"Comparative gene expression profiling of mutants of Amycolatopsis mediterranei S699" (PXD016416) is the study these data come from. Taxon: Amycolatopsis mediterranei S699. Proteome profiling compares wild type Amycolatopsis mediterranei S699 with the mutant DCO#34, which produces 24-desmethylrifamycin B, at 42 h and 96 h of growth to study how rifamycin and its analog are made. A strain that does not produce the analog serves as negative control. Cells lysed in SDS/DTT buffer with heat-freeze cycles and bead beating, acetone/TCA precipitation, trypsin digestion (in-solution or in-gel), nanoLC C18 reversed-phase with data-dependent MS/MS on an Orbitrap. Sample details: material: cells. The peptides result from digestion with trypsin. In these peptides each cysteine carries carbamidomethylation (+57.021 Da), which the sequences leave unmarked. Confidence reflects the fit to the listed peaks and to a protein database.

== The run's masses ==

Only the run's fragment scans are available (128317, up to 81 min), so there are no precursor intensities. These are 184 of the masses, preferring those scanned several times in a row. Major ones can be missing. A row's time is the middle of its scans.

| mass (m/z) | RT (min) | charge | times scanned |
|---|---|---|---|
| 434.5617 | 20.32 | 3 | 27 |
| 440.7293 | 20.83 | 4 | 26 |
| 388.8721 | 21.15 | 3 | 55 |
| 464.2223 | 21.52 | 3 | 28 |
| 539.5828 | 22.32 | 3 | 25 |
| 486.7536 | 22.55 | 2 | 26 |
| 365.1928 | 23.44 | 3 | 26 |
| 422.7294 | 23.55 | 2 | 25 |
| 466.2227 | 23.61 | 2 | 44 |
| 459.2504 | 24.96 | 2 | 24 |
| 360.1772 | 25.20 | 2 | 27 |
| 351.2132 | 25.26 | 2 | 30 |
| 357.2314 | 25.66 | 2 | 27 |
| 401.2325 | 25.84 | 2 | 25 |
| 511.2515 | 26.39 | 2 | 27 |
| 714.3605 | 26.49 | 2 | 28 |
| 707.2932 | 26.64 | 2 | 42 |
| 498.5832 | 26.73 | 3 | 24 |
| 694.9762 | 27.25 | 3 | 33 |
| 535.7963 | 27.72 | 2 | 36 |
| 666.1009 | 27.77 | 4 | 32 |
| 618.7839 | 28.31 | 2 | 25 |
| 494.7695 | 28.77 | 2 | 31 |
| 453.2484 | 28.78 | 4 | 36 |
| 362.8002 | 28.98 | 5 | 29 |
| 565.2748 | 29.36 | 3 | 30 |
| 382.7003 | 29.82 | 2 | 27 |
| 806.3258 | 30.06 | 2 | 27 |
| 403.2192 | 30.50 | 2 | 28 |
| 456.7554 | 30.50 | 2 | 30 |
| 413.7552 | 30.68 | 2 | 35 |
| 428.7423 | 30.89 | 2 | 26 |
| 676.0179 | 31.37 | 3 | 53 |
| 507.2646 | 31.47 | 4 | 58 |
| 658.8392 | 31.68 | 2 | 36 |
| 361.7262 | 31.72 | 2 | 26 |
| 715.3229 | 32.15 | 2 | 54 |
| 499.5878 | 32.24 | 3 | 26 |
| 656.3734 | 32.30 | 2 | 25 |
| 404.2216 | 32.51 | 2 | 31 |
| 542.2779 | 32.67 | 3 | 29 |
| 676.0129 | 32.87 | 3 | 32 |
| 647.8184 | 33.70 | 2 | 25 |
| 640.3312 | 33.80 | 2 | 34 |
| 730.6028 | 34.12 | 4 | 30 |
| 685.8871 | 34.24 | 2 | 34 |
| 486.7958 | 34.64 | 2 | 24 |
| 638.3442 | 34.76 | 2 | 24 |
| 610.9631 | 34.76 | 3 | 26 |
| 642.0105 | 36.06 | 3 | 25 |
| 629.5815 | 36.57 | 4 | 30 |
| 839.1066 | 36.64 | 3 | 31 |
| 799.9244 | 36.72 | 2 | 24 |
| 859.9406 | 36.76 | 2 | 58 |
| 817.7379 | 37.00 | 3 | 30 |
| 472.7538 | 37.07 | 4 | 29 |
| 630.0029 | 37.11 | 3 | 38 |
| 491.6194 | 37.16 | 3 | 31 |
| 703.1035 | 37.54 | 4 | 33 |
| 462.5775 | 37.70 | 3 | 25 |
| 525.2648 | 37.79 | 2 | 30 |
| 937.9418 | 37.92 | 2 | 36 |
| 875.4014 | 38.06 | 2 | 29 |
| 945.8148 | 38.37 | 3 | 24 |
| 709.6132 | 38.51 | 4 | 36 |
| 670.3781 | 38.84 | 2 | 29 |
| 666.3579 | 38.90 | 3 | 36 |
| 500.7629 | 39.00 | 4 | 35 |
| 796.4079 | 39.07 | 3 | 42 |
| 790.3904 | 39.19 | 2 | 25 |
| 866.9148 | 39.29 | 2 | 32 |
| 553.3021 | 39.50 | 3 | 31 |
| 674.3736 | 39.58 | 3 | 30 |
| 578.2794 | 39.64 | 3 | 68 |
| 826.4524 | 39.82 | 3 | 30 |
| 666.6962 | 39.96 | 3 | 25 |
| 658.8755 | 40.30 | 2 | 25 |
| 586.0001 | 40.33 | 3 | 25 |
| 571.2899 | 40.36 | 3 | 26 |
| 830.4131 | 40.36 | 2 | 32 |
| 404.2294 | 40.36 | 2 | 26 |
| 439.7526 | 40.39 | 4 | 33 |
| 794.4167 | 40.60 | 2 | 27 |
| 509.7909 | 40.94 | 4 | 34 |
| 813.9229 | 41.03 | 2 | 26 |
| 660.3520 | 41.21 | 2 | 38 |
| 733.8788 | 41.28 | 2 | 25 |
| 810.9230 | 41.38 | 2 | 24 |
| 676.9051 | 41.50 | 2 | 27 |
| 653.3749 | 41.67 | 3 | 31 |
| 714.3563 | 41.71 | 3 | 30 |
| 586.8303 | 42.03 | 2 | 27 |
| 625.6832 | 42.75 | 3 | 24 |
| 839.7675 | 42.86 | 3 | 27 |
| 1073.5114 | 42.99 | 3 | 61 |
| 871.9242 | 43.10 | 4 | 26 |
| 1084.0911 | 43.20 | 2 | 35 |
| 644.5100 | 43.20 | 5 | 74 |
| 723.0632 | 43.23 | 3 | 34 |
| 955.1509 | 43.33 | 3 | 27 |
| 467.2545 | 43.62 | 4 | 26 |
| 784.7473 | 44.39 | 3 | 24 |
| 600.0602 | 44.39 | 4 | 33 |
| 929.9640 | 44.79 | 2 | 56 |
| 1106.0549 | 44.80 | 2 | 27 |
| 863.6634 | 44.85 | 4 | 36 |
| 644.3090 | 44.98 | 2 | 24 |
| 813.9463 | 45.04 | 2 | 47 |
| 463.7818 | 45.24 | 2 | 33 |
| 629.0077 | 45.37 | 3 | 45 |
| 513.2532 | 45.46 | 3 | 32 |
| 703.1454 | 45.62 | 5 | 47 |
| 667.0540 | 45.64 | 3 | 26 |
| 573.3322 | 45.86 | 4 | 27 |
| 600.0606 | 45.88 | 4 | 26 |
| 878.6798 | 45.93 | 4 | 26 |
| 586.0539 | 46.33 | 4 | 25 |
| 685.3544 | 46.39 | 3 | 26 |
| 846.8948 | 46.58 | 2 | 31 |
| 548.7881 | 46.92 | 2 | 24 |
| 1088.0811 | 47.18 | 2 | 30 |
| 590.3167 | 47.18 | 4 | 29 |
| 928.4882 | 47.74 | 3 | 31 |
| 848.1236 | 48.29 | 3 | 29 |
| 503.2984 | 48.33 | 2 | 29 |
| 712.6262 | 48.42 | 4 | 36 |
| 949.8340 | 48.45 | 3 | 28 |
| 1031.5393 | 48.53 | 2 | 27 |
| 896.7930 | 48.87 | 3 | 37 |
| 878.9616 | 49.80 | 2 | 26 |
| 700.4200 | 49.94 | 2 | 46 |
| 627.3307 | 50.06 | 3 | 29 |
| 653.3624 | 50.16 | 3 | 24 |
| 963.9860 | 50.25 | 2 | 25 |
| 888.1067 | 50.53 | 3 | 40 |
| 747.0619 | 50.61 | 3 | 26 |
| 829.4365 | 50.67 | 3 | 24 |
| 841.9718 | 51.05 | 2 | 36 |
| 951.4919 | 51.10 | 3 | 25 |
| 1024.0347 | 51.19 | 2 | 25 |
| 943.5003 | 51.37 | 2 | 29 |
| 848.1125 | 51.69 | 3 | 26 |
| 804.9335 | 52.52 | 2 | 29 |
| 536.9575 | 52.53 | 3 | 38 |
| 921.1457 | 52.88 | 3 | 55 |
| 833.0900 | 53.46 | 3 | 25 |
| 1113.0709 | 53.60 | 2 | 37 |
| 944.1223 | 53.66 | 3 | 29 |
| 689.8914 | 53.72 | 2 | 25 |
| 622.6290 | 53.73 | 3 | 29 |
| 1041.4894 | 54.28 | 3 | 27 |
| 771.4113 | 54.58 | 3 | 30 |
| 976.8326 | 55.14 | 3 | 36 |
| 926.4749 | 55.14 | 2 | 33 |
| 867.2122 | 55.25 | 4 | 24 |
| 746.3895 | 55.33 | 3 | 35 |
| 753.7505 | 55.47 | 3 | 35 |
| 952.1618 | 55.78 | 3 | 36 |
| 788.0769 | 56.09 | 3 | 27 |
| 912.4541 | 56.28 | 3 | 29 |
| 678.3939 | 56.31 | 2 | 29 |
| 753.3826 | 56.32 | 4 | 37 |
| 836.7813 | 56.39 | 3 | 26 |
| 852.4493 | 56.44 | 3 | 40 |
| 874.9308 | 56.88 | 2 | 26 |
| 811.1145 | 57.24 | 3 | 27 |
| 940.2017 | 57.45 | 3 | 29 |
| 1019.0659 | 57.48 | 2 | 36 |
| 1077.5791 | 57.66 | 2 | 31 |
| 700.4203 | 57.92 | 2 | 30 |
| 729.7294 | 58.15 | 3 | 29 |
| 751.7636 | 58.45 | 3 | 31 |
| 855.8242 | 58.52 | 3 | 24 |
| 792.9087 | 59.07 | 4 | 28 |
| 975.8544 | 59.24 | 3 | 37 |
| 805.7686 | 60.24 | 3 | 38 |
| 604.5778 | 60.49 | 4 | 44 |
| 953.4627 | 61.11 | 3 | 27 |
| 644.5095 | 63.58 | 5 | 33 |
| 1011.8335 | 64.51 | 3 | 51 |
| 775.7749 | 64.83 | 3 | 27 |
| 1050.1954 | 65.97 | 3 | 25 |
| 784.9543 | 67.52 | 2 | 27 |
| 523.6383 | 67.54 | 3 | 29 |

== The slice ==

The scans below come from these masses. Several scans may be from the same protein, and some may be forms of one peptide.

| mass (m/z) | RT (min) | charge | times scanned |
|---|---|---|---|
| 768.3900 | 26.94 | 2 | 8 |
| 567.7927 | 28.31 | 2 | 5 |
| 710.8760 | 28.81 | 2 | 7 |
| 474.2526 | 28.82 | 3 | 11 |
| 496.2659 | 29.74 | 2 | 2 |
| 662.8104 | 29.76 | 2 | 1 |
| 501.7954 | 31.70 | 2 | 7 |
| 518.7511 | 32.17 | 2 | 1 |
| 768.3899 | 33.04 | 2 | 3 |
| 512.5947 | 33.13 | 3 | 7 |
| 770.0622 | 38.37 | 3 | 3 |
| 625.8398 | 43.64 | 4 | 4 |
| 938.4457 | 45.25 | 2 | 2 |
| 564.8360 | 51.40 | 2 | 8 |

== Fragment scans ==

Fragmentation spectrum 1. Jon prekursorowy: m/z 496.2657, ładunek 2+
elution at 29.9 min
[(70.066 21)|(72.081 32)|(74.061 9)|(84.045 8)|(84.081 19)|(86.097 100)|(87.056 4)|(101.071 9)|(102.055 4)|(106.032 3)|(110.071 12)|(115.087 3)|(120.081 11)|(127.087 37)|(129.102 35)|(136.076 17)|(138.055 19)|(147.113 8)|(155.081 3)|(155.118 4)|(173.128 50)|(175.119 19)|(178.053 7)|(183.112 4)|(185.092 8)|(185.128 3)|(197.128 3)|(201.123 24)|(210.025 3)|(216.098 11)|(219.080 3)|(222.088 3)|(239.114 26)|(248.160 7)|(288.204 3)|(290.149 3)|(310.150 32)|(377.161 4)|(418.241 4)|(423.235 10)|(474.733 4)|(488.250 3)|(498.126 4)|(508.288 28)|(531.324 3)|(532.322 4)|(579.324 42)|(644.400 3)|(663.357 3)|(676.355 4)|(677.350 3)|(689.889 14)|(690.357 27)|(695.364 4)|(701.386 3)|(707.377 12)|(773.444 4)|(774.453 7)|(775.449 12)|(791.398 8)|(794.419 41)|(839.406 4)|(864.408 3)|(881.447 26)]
Best candidate: AM[Oxidation]ELIATAR
Match probability: 95%
Assigned peaks: {"imm T": 74.061, "imm E-H2O": 84.045, "imm L/I": 86.097, "imm E": 102.055, "b2-CH4SO": 155.081, "y1": 175.119, "b2": 219.080, "y4": 418.241, "y5": 531.324, "y6": 644.400, "y7": 773.444}

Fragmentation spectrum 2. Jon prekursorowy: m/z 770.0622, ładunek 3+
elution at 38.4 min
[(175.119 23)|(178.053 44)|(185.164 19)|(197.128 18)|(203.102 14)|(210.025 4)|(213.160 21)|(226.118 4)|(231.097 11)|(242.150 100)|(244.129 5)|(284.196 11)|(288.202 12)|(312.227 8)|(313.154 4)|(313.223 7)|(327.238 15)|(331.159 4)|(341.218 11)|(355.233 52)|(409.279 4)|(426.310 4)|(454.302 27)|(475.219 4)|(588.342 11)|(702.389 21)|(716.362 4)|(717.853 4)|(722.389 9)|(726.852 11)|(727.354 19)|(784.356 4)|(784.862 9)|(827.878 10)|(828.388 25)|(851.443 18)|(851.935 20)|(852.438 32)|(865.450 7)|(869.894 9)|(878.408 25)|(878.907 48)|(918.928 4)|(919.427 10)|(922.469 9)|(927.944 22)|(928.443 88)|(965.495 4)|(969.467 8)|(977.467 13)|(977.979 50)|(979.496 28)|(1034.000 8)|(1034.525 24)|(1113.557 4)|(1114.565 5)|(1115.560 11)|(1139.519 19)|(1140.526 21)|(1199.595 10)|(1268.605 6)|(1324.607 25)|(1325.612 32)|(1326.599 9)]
Best candidate: AAVLVVTSDKGQCGGYNSNVLR
Match probability: 99%
Assigned peaks: {"y1": 175.119, "internal VL-CO": 185.164, "internal VL": 213.160, "b3": 242.150, "internal DK": 244.129, "internal AVL": 284.196, "y2": 288.202, "internal VLV": 312.227, "a4": 327.238, "internal SDK": 331.159, "b4": 355.233, "b5": 454.302, "y5": 588.342, "y6": 702.389, "y13-H2O(2+)": 717.853, "y13(2+)": 726.852, "y13(2+) isotope": 727.354, "y14(2+)": 784.356, "y15(2+)": 827.878, "y7": 865.450, "y16-NH3(2+)": 869.894, "y16(2+)": 878.408, "y16(2+) isotope": 878.907, "y17-H2O(2+)": 918.928, "y17-NH3(2+)": 919.427, "y8": 922.469, "y17(2+)": 927.944, "y18(2+)": 977.467, "y9": 979.496, "y19(2+)": 1034.000, "y10": 1139.519, "y10 isotope": 1140.526, "y12": 1324.607, "y12 isotope": 1325.612}

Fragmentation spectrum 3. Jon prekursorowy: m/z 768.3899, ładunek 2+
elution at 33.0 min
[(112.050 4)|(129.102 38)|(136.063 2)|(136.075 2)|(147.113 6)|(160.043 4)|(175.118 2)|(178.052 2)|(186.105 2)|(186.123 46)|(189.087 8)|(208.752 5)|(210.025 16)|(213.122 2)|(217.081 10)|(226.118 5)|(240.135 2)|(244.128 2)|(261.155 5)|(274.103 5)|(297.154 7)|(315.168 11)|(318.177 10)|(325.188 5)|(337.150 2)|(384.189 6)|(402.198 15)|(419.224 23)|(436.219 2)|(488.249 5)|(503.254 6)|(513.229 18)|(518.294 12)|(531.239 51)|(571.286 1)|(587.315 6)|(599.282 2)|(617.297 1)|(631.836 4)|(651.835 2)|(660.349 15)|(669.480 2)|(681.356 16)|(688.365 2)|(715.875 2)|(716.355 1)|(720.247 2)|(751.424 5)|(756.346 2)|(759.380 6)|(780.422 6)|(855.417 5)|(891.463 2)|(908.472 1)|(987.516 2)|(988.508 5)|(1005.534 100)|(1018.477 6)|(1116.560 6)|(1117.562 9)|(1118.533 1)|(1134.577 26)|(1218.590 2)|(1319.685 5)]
Best candidate: SEGKEPQVYVTGNK
Match probability: 99%
Assigned peaks: {"y1-H2O": 129.102, "imm Y": 136.075, "y1": 147.113, "internal GK": 186.123, "a2": 189.087, "b2": 217.081, "internal PQ": 226.118, "y2-NH3": 244.128, "y2": 261.155, "b3": 274.103, "internal EGK-H2O": 297.154, "internal EGK": 315.168, "y3": 318.177, "internal PQV": 325.188, "b4-H2O": 384.189, "b4": 402.198, "y4": 419.224, "internal PQVY": 488.249, "b5-H2O": 513.229, "y5": 518.294, "b5": 531.239, "internal PQVYV": 587.315, "y11(2+)": 631.836, "y12-NH3(2+)": 651.835, "y12(2+)": 660.349, "y6": 681.356, "internal PQVYVT": 688.365, "y13-NH3(2+)": 716.355, "b7": 756.346, "precursor-H2O(2+)": 759.380, "y7": 780.422, "b8": 855.417, "y8-NH3": 891.463, "y8": 908.472, "y9-H2O": 987.516, "y9-NH3": 988.508, "y9": 1005.534, "b9": 1018.477, "y10-H2O": 1116.560, "y10": 1134.577, "b11": 1218.590, "y12": 1319.685}

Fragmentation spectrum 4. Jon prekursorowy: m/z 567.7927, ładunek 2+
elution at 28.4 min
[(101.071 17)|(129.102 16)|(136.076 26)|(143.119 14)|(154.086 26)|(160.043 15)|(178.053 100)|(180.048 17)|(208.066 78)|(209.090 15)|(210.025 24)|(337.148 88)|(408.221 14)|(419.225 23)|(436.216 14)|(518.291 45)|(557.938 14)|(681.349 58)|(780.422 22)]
Compared with scan 3, this peptide measures about 401.19 Da lighter. The peaks in common include scan 3's y4, y5, y6 and y7.
Best candidate: EPQVYVTGNK
Match probability: 90%
Assigned peaks: {"imm Q": 101.071, "y1-H2O": 129.102, "imm Y": 136.076, "b2-H2O": 209.090, "b3-H2O": 337.148, "y4": 419.225, "b4-H2O": 436.216, "y5": 518.291, "y6": 681.349, "y7": 780.422}

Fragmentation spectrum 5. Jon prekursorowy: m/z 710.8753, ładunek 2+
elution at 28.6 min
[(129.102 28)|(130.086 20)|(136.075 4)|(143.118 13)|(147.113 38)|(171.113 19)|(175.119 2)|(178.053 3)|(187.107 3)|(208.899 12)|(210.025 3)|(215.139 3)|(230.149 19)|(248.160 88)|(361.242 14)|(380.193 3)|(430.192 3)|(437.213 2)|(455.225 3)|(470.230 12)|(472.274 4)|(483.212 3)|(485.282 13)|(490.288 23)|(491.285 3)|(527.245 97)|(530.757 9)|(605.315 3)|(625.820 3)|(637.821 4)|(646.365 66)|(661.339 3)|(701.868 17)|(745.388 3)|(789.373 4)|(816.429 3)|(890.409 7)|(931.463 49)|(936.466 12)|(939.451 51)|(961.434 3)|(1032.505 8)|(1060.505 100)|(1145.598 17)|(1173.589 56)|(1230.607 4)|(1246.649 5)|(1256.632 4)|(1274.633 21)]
Best candidate: VAASRPYADEITK
Match probability: 99%
Assigned peaks: {"y1-H2O": 129.102, "y1-NH3": 130.086, "imm Y": 136.075, "a2": 143.118, "y1": 147.113, "b2": 171.113, "internal IT": 215.139, "y2-H2O": 230.149, "y2": 248.160, "y3": 361.242, "y4-H2O": 472.274, "b5": 485.282, "y4": 490.288, "b10(2+)": 530.757, "y5": 605.315, "y11(2+)": 625.820, "b12(2+)": 637.821, "y12(2+)": 661.339, "precursor-H2O(2+)": 701.868, "b8": 816.429, "b9": 931.463, "y8": 936.466, "a10": 1032.505, "b10": 1060.505, "a11": 1145.598, "b11": 1173.589, "a12": 1246.649, "b12-H2O": 1256.632, "b12": 1274.633}

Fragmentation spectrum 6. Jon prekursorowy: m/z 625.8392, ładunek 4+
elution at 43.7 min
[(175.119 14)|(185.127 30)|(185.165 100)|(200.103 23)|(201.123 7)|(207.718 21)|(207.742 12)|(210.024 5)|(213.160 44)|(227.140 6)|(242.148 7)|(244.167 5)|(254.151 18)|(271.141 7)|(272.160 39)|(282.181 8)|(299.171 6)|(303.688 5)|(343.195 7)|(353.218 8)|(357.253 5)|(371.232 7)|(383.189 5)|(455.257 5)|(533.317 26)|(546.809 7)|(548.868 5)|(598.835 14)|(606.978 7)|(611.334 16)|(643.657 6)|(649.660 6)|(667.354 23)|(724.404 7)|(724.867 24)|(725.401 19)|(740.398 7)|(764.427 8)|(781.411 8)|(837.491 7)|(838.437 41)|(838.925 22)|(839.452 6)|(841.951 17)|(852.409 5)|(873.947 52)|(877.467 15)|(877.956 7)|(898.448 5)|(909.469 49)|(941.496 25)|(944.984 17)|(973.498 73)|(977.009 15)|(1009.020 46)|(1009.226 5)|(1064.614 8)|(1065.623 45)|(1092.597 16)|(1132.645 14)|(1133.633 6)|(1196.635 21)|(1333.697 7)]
Best candidate: VLSALAGAAANLDHPM[Oxidation]LVERPNPK
Match probability: 99%
Assigned peaks: {"internal AL": 185.127, "a2": 185.165, "internal AGA": 200.103, "internal LS": 201.123, "b2": 213.160, "y2-NH3": 227.140, "internal LAG": 242.148, "y2": 244.167, "internal LSA-H2O": 254.151, "internal AGAA": 271.141, "internal LSA": 272.160, "b3-H2O": 282.181, "internal ANL": 299.171, "internal SALA": 343.195, "b4-H2O": 353.218, "b4": 371.232, "y4": 455.257, "y10(2+)": 598.835, "y11(2+)": 667.354, "y12(2+)": 724.867, "y6": 740.398, "y13(2+)": 781.411, "y14(2+)": 838.437, "y15-CH4SO(2+)": 841.951, "y15(2+)": 873.947, "y16-CH4SO(2+)": 877.467, "y16(2+)": 909.469, "y18-CH4SO(2+)": 941.496, "y17(2+)": 944.984, "y18(2+)": 973.498, "y19(2+)": 1009.020, "y10-CH4SO": 1132.645, "y10": 1196.635, "y11": 1333.697}

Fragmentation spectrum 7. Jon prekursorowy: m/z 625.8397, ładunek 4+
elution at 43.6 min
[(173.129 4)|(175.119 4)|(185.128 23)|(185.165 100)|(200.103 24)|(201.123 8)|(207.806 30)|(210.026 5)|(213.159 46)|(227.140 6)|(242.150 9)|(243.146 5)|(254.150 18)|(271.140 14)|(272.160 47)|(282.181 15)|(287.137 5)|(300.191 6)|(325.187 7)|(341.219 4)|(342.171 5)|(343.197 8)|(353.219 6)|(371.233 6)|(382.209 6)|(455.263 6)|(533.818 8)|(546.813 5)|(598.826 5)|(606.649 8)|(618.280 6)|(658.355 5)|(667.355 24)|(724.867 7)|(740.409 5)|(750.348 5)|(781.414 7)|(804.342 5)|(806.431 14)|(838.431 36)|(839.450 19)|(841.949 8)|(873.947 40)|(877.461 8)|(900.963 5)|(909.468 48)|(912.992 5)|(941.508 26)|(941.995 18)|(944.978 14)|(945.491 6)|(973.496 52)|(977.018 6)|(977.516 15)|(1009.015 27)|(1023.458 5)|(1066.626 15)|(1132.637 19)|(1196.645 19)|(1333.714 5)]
Same precursor as scan 6 and at about the same time. Recurring here: that scan's y12(2+), y13(2+), y14(2+), y15(2+), y16(2+), y17(2+), y18(2+) and y19(2+).
Best candidate: VLSALAGAAANLDHPM[Oxidation]LVERPNPK
Match probability: 99%
Assigned peaks: {"internal LS-CO": 173.129, "internal AL": 185.128, "a2": 185.165, "internal AGA": 200.103, "internal LS": 201.123, "b2": 213.159, "y2-NH3": 227.140, "internal LSA-H2O": 254.150, "internal AGAA": 271.140, "internal LSA": 272.160, "b3-H2O": 282.181, "b3": 300.191, "internal SALA": 343.197, "b4-H2O": 353.219, "b4": 371.233, "y4": 455.263, "y10(2+)": 598.826, "y16(3+)": 606.649, "y11-H2O(2+)": 658.355, "y11(2+)": 667.355, "y12(2+)": 724.867, "y6": 740.409, "y13(2+)": 781.414, "y14-CH4SO(2+)": 806.431, "y14(2+)": 838.431, "y15-CH4SO(2+)": 841.949, "y15(2+)": 873.947, "y16-NH3(2+)": 900.963, "y16(2+)": 909.468, "y17-CH4SO(2+)": 912.992, "y17(2+)": 944.978, "b19(2+)": 945.491, "y18(2+)": 973.496, "y19-CH4SO(2+)": 977.018, "y19-CH4SO(2+) isotope": 977.516, "y19(2+)": 1009.015, "y10-CH4SO": 1132.637, "y10": 1196.645, "y11": 1333.714}
Probable second peptide in the scan: AAVVEQFVAASGEDADAAR/3 at m/z 626.30, with y1 175.119, b3 242.150, b4 341.219, y6 618.280, y8 804.342

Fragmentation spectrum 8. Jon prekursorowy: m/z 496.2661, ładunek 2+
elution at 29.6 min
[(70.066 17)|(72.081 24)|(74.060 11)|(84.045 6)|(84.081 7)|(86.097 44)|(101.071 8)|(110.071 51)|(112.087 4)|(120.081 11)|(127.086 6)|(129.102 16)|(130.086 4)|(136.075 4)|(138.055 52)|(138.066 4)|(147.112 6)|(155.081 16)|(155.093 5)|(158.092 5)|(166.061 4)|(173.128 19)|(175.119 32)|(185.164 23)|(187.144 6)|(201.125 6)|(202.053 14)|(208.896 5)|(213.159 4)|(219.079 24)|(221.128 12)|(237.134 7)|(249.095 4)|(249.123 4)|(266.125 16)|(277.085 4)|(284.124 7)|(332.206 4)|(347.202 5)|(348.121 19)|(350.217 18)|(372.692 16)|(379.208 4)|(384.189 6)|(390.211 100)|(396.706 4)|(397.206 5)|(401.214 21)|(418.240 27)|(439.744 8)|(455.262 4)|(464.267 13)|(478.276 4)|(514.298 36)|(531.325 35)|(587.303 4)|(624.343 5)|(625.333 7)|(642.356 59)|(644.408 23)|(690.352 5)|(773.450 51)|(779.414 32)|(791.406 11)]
Same precursor as scan 1 and at about the same time. Recurring here: that scan's b2, y1, y4, y5, y6 and y7.
Best candidate: AM[Oxidation]ELIATAR
Match probability: 99%
Assigned peaks: {"imm T": 74.060, "imm E-H2O": 84.045, "imm L/I": 86.097, "imm R-NH3": 112.087, "b2-CH4SO": 155.081, "y1-NH3": 158.092, "y1": 175.119, "b2": 219.079, "b3-CH4SO": 284.124, "y3": 347.202, "b3": 348.121, "b4-CH4SO": 397.206, "y4-NH3": 401.214, "y4": 418.240, "precursor-CH4SO(2+)": 464.267, "y5-NH3": 514.298, "y5": 531.325, "y6": 644.408, "y7": 773.450}

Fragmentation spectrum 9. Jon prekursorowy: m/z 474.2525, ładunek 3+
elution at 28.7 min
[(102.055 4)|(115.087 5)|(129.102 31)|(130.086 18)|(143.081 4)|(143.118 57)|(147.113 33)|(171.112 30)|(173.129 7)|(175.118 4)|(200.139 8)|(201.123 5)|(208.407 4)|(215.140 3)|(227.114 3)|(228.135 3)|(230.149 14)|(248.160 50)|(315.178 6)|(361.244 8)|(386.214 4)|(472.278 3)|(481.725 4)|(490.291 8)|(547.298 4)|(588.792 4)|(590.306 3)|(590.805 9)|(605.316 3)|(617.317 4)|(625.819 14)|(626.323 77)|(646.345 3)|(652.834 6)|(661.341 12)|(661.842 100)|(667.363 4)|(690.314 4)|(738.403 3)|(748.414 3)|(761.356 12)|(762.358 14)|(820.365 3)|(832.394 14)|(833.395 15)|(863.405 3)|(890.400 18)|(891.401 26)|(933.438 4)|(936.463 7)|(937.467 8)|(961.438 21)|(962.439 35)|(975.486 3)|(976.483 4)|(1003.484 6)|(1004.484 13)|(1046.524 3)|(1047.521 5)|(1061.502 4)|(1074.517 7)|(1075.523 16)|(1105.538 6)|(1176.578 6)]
The same neutral mass as scan 5, at another charge and at about the same time. Recurring here: that scan's y1, y2, y3, y4, y5, y8, y11(2+) and y12(2+).
Best candidate: VAASRPYADEITK
Match probability: 99%
Assigned peaks: {"imm E": 102.055, "y1-H2O": 129.102, "y1-NH3": 130.086, "a2": 143.118, "y1": 147.113, "b2": 171.112, "y2-H2O": 230.149, "y2": 248.160, "internal ASR": 315.178, "y3": 361.244, "internal AASR": 386.214, "y4-H2O": 472.278, "y4": 490.291, "y10(2+)": 590.306, "y5": 605.316, "y11-NH3(2+)": 617.317, "y11(2+)": 625.819, "y12-NH3(2+)": 652.834, "y12(2+)": 661.341, "y8": 936.463, "y8 isotope": 937.467}

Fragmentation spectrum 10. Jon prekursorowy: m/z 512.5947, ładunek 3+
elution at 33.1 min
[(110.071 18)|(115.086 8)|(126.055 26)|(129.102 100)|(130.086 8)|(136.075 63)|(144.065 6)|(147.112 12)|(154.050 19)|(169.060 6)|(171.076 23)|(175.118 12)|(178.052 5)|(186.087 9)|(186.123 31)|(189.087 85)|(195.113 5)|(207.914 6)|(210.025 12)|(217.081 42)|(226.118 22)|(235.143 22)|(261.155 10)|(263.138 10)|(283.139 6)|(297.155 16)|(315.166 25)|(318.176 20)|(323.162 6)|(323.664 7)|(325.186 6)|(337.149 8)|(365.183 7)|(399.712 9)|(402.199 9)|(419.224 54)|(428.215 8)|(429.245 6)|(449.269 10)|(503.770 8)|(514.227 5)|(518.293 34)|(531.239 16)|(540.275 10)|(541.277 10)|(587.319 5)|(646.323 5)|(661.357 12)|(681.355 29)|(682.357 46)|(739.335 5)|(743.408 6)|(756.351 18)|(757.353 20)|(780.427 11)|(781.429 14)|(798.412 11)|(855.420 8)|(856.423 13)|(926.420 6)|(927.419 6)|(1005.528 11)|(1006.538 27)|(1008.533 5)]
The same neutral mass as scan 3, in a different charge state and at about the same time. The peaks in common include that scan's y1, y2, y3, y4, y5, y6, y7 and y9.
Best candidate: SEGKEPQVYVTGNK
Match probability: 99%
Assigned peaks: {"y1-H2O": 129.102, "y1-NH3": 130.086, "imm Y": 136.075, "y1": 147.112, "internal GK": 186.123, "a2": 189.087, "b2": 217.081, "internal PQ": 226.118, "internal VY-CO": 235.143, "y2": 261.155, "internal VY": 263.138, "internal EGK-H2O": 297.155, "internal EGK": 315.166, "y3": 318.176, "internal PQV": 325.186, "b4": 402.199, "y4": 419.224, "b8(2+)": 428.215, "y5": 518.293, "b5": 531.239, "internal PQVYV": 587.319, "y6": 681.355, "b7": 756.351, "y7": 780.427, "b8": 855.420, "y9": 1005.528}

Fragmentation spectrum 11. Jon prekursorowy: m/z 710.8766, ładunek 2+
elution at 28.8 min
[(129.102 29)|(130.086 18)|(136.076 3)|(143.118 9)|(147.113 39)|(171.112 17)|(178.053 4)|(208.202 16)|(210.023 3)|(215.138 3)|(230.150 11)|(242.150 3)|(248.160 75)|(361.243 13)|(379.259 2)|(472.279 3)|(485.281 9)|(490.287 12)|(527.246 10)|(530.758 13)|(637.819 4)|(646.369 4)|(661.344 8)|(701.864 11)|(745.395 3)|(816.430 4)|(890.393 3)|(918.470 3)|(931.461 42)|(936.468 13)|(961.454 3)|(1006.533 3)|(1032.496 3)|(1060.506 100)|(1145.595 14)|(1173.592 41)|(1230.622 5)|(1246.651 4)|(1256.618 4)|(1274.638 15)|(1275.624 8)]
The same precursor as scan 5 and at about the same time. The peaks in common include that scan's b12, b12(2+), y1, y2, y3, y4, y8 and y12(2+).
Best candidate: VAASRPYADEITK
Match probability: 99%
Assigned peaks: {"y1-H2O": 129.102, "y1-NH3": 130.086, "imm Y": 136.076, "a2": 143.118, "y1": 147.113, "b2": 171.112, "internal IT": 215.138, "y2-H2O": 230.150, "b3": 242.150, "y2": 248.160, "y3": 361.243, "y4-H2O": 472.279, "b5": 485.281, "y4": 490.287, "b10(2+)": 530.758, "b12(2+)": 637.819, "y12(2+)": 661.344, "precursor-H2O(2+)": 701.864, "b7": 745.395, "b8": 816.430, "b9": 931.461, "y8": 936.468, "b10": 1060.506, "a11": 1145.595, "b11": 1173.592, "b12-H2O": 1256.618, "b12": 1274.638}

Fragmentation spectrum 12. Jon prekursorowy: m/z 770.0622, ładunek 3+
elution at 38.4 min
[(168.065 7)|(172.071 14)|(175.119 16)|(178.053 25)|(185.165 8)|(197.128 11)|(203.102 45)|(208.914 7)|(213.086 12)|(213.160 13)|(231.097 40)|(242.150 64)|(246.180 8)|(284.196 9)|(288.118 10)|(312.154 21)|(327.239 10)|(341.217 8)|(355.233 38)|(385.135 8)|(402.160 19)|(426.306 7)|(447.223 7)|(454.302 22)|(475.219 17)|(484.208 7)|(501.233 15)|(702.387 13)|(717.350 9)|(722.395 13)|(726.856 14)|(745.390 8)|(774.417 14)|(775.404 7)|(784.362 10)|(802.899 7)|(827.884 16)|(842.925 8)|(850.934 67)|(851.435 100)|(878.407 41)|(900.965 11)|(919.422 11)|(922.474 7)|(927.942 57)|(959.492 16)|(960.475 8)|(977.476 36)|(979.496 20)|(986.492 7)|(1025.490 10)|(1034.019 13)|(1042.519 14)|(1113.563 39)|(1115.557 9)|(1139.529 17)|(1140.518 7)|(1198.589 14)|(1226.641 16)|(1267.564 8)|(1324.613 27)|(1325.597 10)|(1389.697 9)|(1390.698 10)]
The same precursor as scan 2 and at about the same time. The peaks in common include that scan's y12, y13(2+), y14(2+), y15(2+), y16(2+), y17(2+), y18(2+) and y19(2+).
Best candidate: AAVLVVTSDKGQCGGYNSNVLR
Match probability: 99%
Assigned peaks: {"y1": 175.119, "b3": 242.150, "internal AVL": 284.196, "a4": 327.239, "b4": 355.233, "a5": 426.306, "b5": 454.302, "y6": 702.387, "y13(2+)": 726.856, "y14(2+)": 784.362, "y15(2+)": 827.884, "y16(2+)": 878.407, "y17-NH3(2+)": 919.422, "y8": 922.474, "y17(2+)": 927.942, "y18(2+)": 977.476, "y9": 979.496, "y19(2+)": 1034.019, "y10": 1139.529, "y12": 1324.613}

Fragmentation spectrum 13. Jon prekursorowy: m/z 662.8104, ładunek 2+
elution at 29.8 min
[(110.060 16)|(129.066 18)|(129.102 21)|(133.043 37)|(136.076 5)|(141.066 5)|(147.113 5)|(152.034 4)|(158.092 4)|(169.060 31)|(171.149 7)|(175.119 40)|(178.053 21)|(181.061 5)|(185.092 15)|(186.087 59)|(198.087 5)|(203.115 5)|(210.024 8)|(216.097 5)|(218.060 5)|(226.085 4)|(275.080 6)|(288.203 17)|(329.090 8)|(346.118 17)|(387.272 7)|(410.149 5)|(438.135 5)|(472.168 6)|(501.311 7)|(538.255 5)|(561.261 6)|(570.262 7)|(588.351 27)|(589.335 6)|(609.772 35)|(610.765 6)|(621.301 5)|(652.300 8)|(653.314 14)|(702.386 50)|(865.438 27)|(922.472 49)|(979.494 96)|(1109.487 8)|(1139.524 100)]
Against scan 2, this peptide measures about 983.56 Da lighter. Shared peaks include that scan's y1, y2, y5, y6, y7, y8, y9 and y10.
Best candidate: GQCGGYNSNVLR
Match probability: 99%
Assigned peaks: {"imm C(cam)": 133.043, "imm Y": 136.076, "a2": 158.092, "b2-NH3": 169.060, "y1": 175.119, "b2": 186.087, "internal CG": 218.060, "internal CGG": 275.080, "y2": 288.203, "b3-NH3": 329.090, "b3": 346.118, "y3": 387.272, "y4": 501.311, "y10-H2O(2+)": 561.261, "y10(2+)": 570.262, "y5": 588.351, "y6": 702.386, "y7": 865.438, "y8": 922.472, "y9": 979.494, "y10": 1139.524}

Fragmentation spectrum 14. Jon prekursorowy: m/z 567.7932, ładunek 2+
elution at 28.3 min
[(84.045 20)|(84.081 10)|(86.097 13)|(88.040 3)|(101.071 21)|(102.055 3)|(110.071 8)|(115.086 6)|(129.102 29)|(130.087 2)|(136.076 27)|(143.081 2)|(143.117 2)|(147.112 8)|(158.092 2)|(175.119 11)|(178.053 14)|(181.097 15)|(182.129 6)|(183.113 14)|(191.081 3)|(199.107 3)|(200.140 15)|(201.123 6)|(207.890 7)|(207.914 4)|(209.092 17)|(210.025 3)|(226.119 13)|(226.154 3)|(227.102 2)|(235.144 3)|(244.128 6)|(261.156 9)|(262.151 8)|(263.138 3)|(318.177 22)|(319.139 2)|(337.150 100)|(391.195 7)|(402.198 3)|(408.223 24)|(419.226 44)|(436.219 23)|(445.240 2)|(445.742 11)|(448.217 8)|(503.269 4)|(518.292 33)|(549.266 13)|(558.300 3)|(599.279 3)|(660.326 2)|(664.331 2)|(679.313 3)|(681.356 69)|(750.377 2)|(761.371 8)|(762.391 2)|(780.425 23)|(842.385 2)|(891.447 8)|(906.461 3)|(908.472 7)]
Same precursor as scan 4 and at about the same time. Recurring here: that scan's y4, y5, y6 and y7.
Best candidate: EPQVYVTGNK
Match probability: 99%
Assigned peaks: {"imm E-H2O": 84.045, "imm K-NH3": 84.081, "imm Q": 101.071, "a1": 102.055, "y1-H2O": 129.102, "y1-NH3": 130.087, "imm Y": 136.076, "y1": 147.112, "internal VT-H2O": 183.113, "a2": 199.107, "internal VT": 201.123, "b2-H2O": 209.092, "internal PQ": 226.119, "b2": 227.102, "internal VY-CO": 235.144, "y2-NH3": 244.128, "y2": 261.156, "internal VY": 263.138, "y3": 318.177, "b3-H2O": 337.150, "internal QVY": 391.195, "y4-NH3": 402.198, "y4": 419.226, "b4-H2O": 436.219, "y8-H2O(2+)": 445.742, "y9(2+)": 503.269, "y5": 518.292, "b5-H2O": 599.279, "y6-NH3": 664.331, "y6": 681.356, "y7": 780.425, "y8-NH3": 891.447, "y8": 908.472}

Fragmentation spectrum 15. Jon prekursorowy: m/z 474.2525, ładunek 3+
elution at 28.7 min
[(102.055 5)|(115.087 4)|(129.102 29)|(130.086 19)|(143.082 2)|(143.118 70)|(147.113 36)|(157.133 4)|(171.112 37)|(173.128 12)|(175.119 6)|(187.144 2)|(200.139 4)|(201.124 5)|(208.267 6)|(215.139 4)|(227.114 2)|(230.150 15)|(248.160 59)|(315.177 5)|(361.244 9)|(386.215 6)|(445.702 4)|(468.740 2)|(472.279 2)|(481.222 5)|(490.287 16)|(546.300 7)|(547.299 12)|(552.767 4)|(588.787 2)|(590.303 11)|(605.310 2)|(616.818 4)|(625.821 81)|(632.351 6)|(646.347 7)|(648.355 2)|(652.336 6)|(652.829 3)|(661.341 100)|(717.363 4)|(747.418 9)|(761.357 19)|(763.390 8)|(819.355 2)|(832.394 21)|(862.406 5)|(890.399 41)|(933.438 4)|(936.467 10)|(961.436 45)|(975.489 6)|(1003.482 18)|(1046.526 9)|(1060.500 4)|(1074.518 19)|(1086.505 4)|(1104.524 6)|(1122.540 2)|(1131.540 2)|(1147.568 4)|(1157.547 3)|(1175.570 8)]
The same precursor as scan 9 and at about the same time. Shared peaks include scan 9's y2, y3, y4, y5, y8, y10(2+), y11(2+) and y12(2+).
Best candidate: VAASRPYADEITK
Match probability: 99%
Assigned peaks: {"imm E": 102.055, "internal AA-CO": 115.087, "y1-H2O": 129.102, "y1-NH3": 130.086, "internal AA": 143.082, "a2": 143.118, "y1": 147.113, "b2": 171.112, "internal IT-CO": 187.144, "internal IT": 215.139, "y2-H2O": 230.150, "y2": 248.160, "internal ASR": 315.177, "y3": 361.244, "internal AASR": 386.215, "y8(2+)": 468.740, "y4-H2O": 472.279, "y4": 490.287, "y10(2+)": 590.303, "y5": 605.310, "y11-H2O(2+)": 616.818, "y11(2+)": 625.821, "y12-H2O(2+)": 652.336, "y12-NH3(2+)": 652.829, "y12(2+)": 661.341, "y8": 936.467, "b10": 1060.500}

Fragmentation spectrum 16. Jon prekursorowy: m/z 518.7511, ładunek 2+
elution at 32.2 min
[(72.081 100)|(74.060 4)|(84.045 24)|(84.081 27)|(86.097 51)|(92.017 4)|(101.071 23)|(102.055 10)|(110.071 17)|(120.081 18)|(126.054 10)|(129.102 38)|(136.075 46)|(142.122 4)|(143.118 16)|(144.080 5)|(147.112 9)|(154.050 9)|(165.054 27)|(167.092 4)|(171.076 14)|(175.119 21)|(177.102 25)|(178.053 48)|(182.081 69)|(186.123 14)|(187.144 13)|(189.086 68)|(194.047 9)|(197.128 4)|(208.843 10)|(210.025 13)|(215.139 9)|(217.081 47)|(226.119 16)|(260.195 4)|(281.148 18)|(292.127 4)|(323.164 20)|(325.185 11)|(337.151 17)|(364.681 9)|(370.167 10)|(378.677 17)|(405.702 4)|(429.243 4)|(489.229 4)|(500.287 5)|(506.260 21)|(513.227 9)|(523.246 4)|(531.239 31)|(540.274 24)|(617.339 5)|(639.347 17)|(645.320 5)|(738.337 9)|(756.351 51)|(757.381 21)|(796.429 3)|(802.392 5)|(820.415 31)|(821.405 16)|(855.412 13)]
Relative to scan 10, the neutral mass is about 499.27 Da lighter. Recurring here: scan 10's b2, b5, b7 and b8. Shifted by that mass: scan 10's y6 to 182.081 (y1 here), y7 to 281.148 (y2 here), y9 to 506.260 (y4 here).
Best candidate: SEGKEPQVY
Match probability: 95%
Assigned peaks: {"imm V": 72.081, "imm E-H2O": 84.045, "imm K-NH3": 84.081, "imm Q": 101.071, "imm E": 102.055, "imm Y": 136.075, "y1": 182.081, "internal GK": 186.123, "a2": 189.086, "b2": 217.081, "internal PQ": 226.119, "y2": 281.148, "internal PQV": 325.185, "b7-NH3(2+)": 370.167, "b7(2+)": 378.677, "y4-NH3": 489.229, "y4": 506.260, "b5-H2O": 513.227, "b5": 531.239, "b7-H2O": 738.337, "b7": 756.351, "y7": 820.415, "b8": 855.412}

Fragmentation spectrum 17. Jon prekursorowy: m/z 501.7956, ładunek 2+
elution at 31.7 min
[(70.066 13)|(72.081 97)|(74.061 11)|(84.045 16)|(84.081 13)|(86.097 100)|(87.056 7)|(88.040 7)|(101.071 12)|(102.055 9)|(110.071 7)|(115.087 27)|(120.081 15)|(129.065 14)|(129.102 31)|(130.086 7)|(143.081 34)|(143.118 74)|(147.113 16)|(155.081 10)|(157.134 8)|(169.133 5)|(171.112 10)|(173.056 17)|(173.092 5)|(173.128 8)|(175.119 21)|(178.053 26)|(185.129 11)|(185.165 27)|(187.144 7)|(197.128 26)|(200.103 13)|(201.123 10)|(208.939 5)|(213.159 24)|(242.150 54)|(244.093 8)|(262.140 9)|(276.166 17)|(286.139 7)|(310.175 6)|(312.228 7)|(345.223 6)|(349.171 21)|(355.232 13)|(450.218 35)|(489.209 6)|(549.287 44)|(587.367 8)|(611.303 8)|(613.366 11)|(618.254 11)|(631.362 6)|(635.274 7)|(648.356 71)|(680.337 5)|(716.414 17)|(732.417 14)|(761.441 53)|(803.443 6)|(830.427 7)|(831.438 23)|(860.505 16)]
Best candidate: AAVLVVTSDK
Match probability: 99%
Assigned peaks: {"imm V": 72.081, "imm T": 74.061, "imm K-NH3": 84.081, "imm L/I": 86.097, "imm D": 88.040, "a2": 115.087, "y1-H2O": 129.102, "y1-NH3": 130.086, "b2": 143.081, "internal AV-CO": 143.118, "y1": 147.113, "internal AV": 171.112, "internal VT-CO": 173.128, "internal VL-CO": 185.165, "internal VT": 201.123, "internal VL": 213.159, "b3": 242.150, "y2": 262.140, "internal VLV": 312.228, "y3": 349.171, "b4": 355.232, "y4": 450.218, "y5": 549.287, "y6": 648.356, "y7": 761.441, "y8": 860.505}

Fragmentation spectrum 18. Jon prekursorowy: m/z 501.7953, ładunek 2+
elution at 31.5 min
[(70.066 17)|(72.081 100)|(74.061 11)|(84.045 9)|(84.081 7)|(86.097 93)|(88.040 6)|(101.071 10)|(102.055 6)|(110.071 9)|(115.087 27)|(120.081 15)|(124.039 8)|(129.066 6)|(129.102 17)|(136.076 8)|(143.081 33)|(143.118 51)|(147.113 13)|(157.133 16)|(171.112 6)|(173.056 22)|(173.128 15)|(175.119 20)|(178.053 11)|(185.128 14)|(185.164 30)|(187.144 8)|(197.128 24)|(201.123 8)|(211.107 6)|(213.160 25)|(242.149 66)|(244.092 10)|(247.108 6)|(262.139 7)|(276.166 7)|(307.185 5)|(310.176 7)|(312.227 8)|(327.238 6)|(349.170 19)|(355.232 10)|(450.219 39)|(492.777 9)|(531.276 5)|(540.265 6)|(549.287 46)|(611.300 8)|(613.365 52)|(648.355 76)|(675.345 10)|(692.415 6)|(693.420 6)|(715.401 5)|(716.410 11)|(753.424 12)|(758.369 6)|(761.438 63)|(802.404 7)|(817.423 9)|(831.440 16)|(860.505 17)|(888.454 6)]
Same precursor as scan 17 and at about the same time. Recurring here: that scan's y1, y2, y3, y4, y5, y6, y7 and y8.
Best candidate: AAVLVVTSDK
Match probability: 99%
Assigned peaks: {"imm V": 72.081, "imm T": 74.061, "imm K-NH3": 84.081, "imm L/I": 86.097, "imm D": 88.040, "a2": 115.087, "y1-H2O": 129.102, "b2": 143.081, "internal AV-CO": 143.118, "y1": 147.113, "internal AV": 171.112, "internal VT-CO": 173.128, "internal VL-CO": 185.164, "internal VT": 201.123, "internal VL": 213.160, "b3": 242.149, "y2": 262.139, "internal VLV": 312.227, "a4": 327.238, "y3": 349.170, "b4": 355.232, "y4": 450.219, "y5-H2O": 531.276, "y5": 549.287, "y6": 648.355, "y7": 761.438, "y8": 860.505}

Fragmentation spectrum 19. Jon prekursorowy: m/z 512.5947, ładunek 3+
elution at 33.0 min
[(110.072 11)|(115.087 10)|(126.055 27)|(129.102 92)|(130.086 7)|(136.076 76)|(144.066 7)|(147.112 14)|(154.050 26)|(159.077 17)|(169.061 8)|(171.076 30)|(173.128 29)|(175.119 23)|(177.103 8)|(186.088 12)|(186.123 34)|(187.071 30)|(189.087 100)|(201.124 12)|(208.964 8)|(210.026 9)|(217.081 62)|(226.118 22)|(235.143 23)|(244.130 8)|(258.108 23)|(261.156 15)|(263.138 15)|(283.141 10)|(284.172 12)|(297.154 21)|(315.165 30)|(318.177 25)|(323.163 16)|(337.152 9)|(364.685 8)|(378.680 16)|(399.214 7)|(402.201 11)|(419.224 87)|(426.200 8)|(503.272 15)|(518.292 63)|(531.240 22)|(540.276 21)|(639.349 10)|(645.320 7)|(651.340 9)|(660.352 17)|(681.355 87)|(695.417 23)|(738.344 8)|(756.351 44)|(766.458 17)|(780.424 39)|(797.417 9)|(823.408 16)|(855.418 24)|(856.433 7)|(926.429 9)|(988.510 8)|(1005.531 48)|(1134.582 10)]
Same precursor as scan 10 and at about the same time. The peaks in common include that scan's y1, y2, y3, y4, y5, y6, y7 and y9.
Best candidate: SEGKEPQVYVTGNK
Match probability: 99%
Assigned peaks: {"y1-H2O": 129.102, "y1-NH3": 130.086, "imm Y": 136.076, "y1": 147.112, "internal TG": 159.077, "internal EG-H2O": 169.061, "internal VT-CO": 173.128, "internal GK": 186.123, "internal EG": 187.071, "a2": 189.087, "internal VT": 201.124, "b2": 217.081, "internal PQ": 226.118, "internal VY-CO": 235.143, "y2-NH3": 244.130, "y2": 261.156, "internal VY": 263.138, "internal EGK-H2O": 297.154, "internal EGK": 315.165, "y3": 318.177, "b7(2+)": 378.680, "b4": 402.201, "y4": 419.224, "y9(2+)": 503.272, "y5": 518.292, "b5": 531.240, "y12-H2O(2+)": 651.340, "y12(2+)": 660.352, "y6": 681.355, "b7-H2O": 738.344, "b7": 756.351, "y7": 780.424, "b8": 855.418, "y9-NH3": 988.510, "y9": 1005.531, "y10": 1134.582}

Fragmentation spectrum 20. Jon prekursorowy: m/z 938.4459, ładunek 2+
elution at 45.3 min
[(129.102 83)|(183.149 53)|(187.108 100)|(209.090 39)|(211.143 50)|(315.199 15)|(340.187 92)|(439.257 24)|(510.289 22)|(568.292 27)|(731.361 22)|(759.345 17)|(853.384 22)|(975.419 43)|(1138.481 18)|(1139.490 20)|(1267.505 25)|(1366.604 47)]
Best candidate: VAPLEVEYSEGEEEKPA
Match probability: 90%
Assigned peaks: {"y2": 187.108, "y3": 315.199, "internal PLE": 340.187, "b5": 510.289, "internal PLEVE": 568.292, "internal PLEVEY": 731.361, "y7": 759.345, "y15(2+)": 853.384, "y9": 975.419, "y10": 1138.481, "y10 isotope": 1139.490, "y11": 1267.505, "y12": 1366.604}

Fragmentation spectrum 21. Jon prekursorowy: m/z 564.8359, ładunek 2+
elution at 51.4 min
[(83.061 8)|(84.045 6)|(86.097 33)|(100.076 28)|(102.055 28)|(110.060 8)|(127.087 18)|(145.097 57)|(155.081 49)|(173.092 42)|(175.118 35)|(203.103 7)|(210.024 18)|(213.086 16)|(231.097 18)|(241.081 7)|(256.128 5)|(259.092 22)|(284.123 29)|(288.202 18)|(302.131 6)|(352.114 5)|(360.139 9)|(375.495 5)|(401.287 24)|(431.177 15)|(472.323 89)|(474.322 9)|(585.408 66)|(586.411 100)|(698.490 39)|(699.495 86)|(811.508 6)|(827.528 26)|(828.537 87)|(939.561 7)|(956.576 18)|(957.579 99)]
Best candidate: ATEELLALLR
Match probability: 99%
Assigned peaks: {"imm E-H2O": 84.045, "imm L/I": 86.097, "imm E": 102.055, "a2": 145.097, "b2-H2O": 155.081, "b2": 173.092, "y1": 175.118, "internal TE-CO": 203.103, "internal TE-H2O": 213.086, "internal TE": 231.097, "internal EE-H2O": 241.081, "internal EE": 259.092, "b3-H2O": 284.123, "y2": 288.202, "b3": 302.131, "internal TEE": 360.139, "y3": 401.287, "b4": 431.177, "y4": 472.323, "y5": 585.408, "y6": 698.490, "y7": 827.528, "y8": 956.576}

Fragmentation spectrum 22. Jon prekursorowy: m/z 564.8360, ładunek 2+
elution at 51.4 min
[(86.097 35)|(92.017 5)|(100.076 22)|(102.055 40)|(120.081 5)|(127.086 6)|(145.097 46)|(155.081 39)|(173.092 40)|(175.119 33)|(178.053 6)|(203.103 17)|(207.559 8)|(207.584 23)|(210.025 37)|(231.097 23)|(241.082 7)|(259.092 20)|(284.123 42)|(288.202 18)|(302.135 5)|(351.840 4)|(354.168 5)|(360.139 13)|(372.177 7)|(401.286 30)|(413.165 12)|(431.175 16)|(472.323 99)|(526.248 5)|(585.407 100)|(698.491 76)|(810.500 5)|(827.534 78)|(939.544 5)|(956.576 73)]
The same precursor as scan 21 and at about the same time. Recurring here: scan 21's y1, y2, y3, y4, y5, y6, y7 and y8.
Best candidate: ATEELLALLR
Match probability: 99%
Assigned peaks: {"imm L/I": 86.097, "imm E": 102.055, "a2": 145.097, "b2-H2O": 155.081, "b2": 173.092, "y1": 175.119, "internal TE-CO": 203.103, "internal TE": 231.097, "internal EE-H2O": 241.082, "internal EE": 259.092, "b3-H2O": 284.123, "y2": 288.202, "b3": 302.135, "internal EEL-H2O": 354.168, "internal TEE": 360.139, "internal EEL": 372.177, "y3": 401.286, "b4-H2O": 413.165, "b4": 431.175, "y4": 472.323, "b5-H2O": 526.248, "y5": 585.407, "y6": 698.491, "y7-NH3": 810.500, "y7": 827.534, "y8-NH3": 939.544, "y8": 956.576}

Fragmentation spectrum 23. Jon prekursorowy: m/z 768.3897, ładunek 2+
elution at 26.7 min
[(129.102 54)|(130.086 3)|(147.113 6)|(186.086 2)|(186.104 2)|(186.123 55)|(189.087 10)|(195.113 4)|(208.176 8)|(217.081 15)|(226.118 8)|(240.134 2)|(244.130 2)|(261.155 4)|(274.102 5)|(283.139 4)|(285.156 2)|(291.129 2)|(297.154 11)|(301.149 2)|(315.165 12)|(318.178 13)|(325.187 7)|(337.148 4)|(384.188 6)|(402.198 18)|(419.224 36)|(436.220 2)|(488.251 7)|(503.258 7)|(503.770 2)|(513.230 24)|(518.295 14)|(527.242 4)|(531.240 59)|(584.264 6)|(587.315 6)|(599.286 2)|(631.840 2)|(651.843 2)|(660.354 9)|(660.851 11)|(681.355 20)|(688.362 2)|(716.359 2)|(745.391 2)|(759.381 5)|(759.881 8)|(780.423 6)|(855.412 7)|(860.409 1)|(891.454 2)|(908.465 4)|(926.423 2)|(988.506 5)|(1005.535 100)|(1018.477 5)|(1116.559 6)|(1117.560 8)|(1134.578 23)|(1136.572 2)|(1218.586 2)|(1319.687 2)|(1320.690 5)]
Same precursor as scan 3, but 6 min earlier. Recurring here: that scan's y5, y6, y7, y9, y10, y11(2+), y12 and y12(2+).
Best candidate: SEGKEPQVYVTGNK
Match probability: 99%
Assigned peaks: {"y1-H2O": 129.102, "y1-NH3": 130.086, "y1": 147.113, "internal GK": 186.123, "a2": 189.087, "b2": 217.081, "internal PQ": 226.118, "y2-NH3": 244.130, "y2": 261.155, "b3": 274.102, "internal EGK-H2O": 297.154, "y3-NH3": 301.149, "internal EGK": 315.165, "y3": 318.178, "internal PQV": 325.187, "b4-H2O": 384.188, "b4": 402.198, "y4": 419.224, "internal PQVY": 488.251, "b5-H2O": 513.230, "y5": 518.295, "b5": 531.240, "internal PQVYV": 587.315, "y11(2+)": 631.840, "y12-NH3(2+)": 651.843, "y12(2+)": 660.354, "y12(2+) isotope": 660.851, "y6": 681.355, "internal PQVYVT": 688.362, "y13-NH3(2+)": 716.359, "precursor-H2O(2+)": 759.381, "precursor-NH3(2+)": 759.881, "y7": 780.423, "b8": 855.412, "y8-NH3": 891.454, "y9-NH3": 988.506, "y9": 1005.535, "b9": 1018.477, "y10-H2O": 1116.559, "b10": 1117.560, "y10": 1134.578, "b11": 1218.586, "y12": 1319.687}

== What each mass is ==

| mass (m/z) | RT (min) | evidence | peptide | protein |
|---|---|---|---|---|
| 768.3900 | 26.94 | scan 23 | SEGKEPQVYVTGNK | atpG |
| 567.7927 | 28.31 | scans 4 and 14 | EPQVYVTGNK | atpG |
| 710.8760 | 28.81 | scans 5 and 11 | VAASRPYADEITK | atpG |
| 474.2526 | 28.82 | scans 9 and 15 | VAASRPYADEITK | atpG |
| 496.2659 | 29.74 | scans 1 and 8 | AM[Oxidation]ELIATAR | atpG |
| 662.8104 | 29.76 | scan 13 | GQCGGYNSNVLR | atpG |
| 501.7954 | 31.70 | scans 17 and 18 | AAVLVVTSDK | atpG |
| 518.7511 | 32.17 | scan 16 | SEGKEPQVY | atpG |
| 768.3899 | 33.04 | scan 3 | SEGKEPQVYVTGNK | atpG |
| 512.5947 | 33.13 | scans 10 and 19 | SEGKEPQVYVTGNK | atpG |
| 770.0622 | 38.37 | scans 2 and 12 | AAVLVVTSDKGQCGGYNSNVLR | atpG |
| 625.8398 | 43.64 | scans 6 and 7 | VLSALAGAAANLDHPM[Oxidation]LVERPNPK | atpG |
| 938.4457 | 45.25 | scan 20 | VAPLEVEYSEGEEEKPA | atpG |
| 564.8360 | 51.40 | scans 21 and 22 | ATEELLALLR | atpG |

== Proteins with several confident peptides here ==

- Scans 1, 2, 3, 4, 5, 6, 7, 8, 9, 10, 11, 12, 13, 14, 15, 16, 17, 18, 19, 20, 21, 22 and 23: 11 peptides of ATP synthase gamma chain (atpG, A0A9R0P518). These scans cover residues 24-32, 40-76, 78-123 and 202-218 of its 312 residues.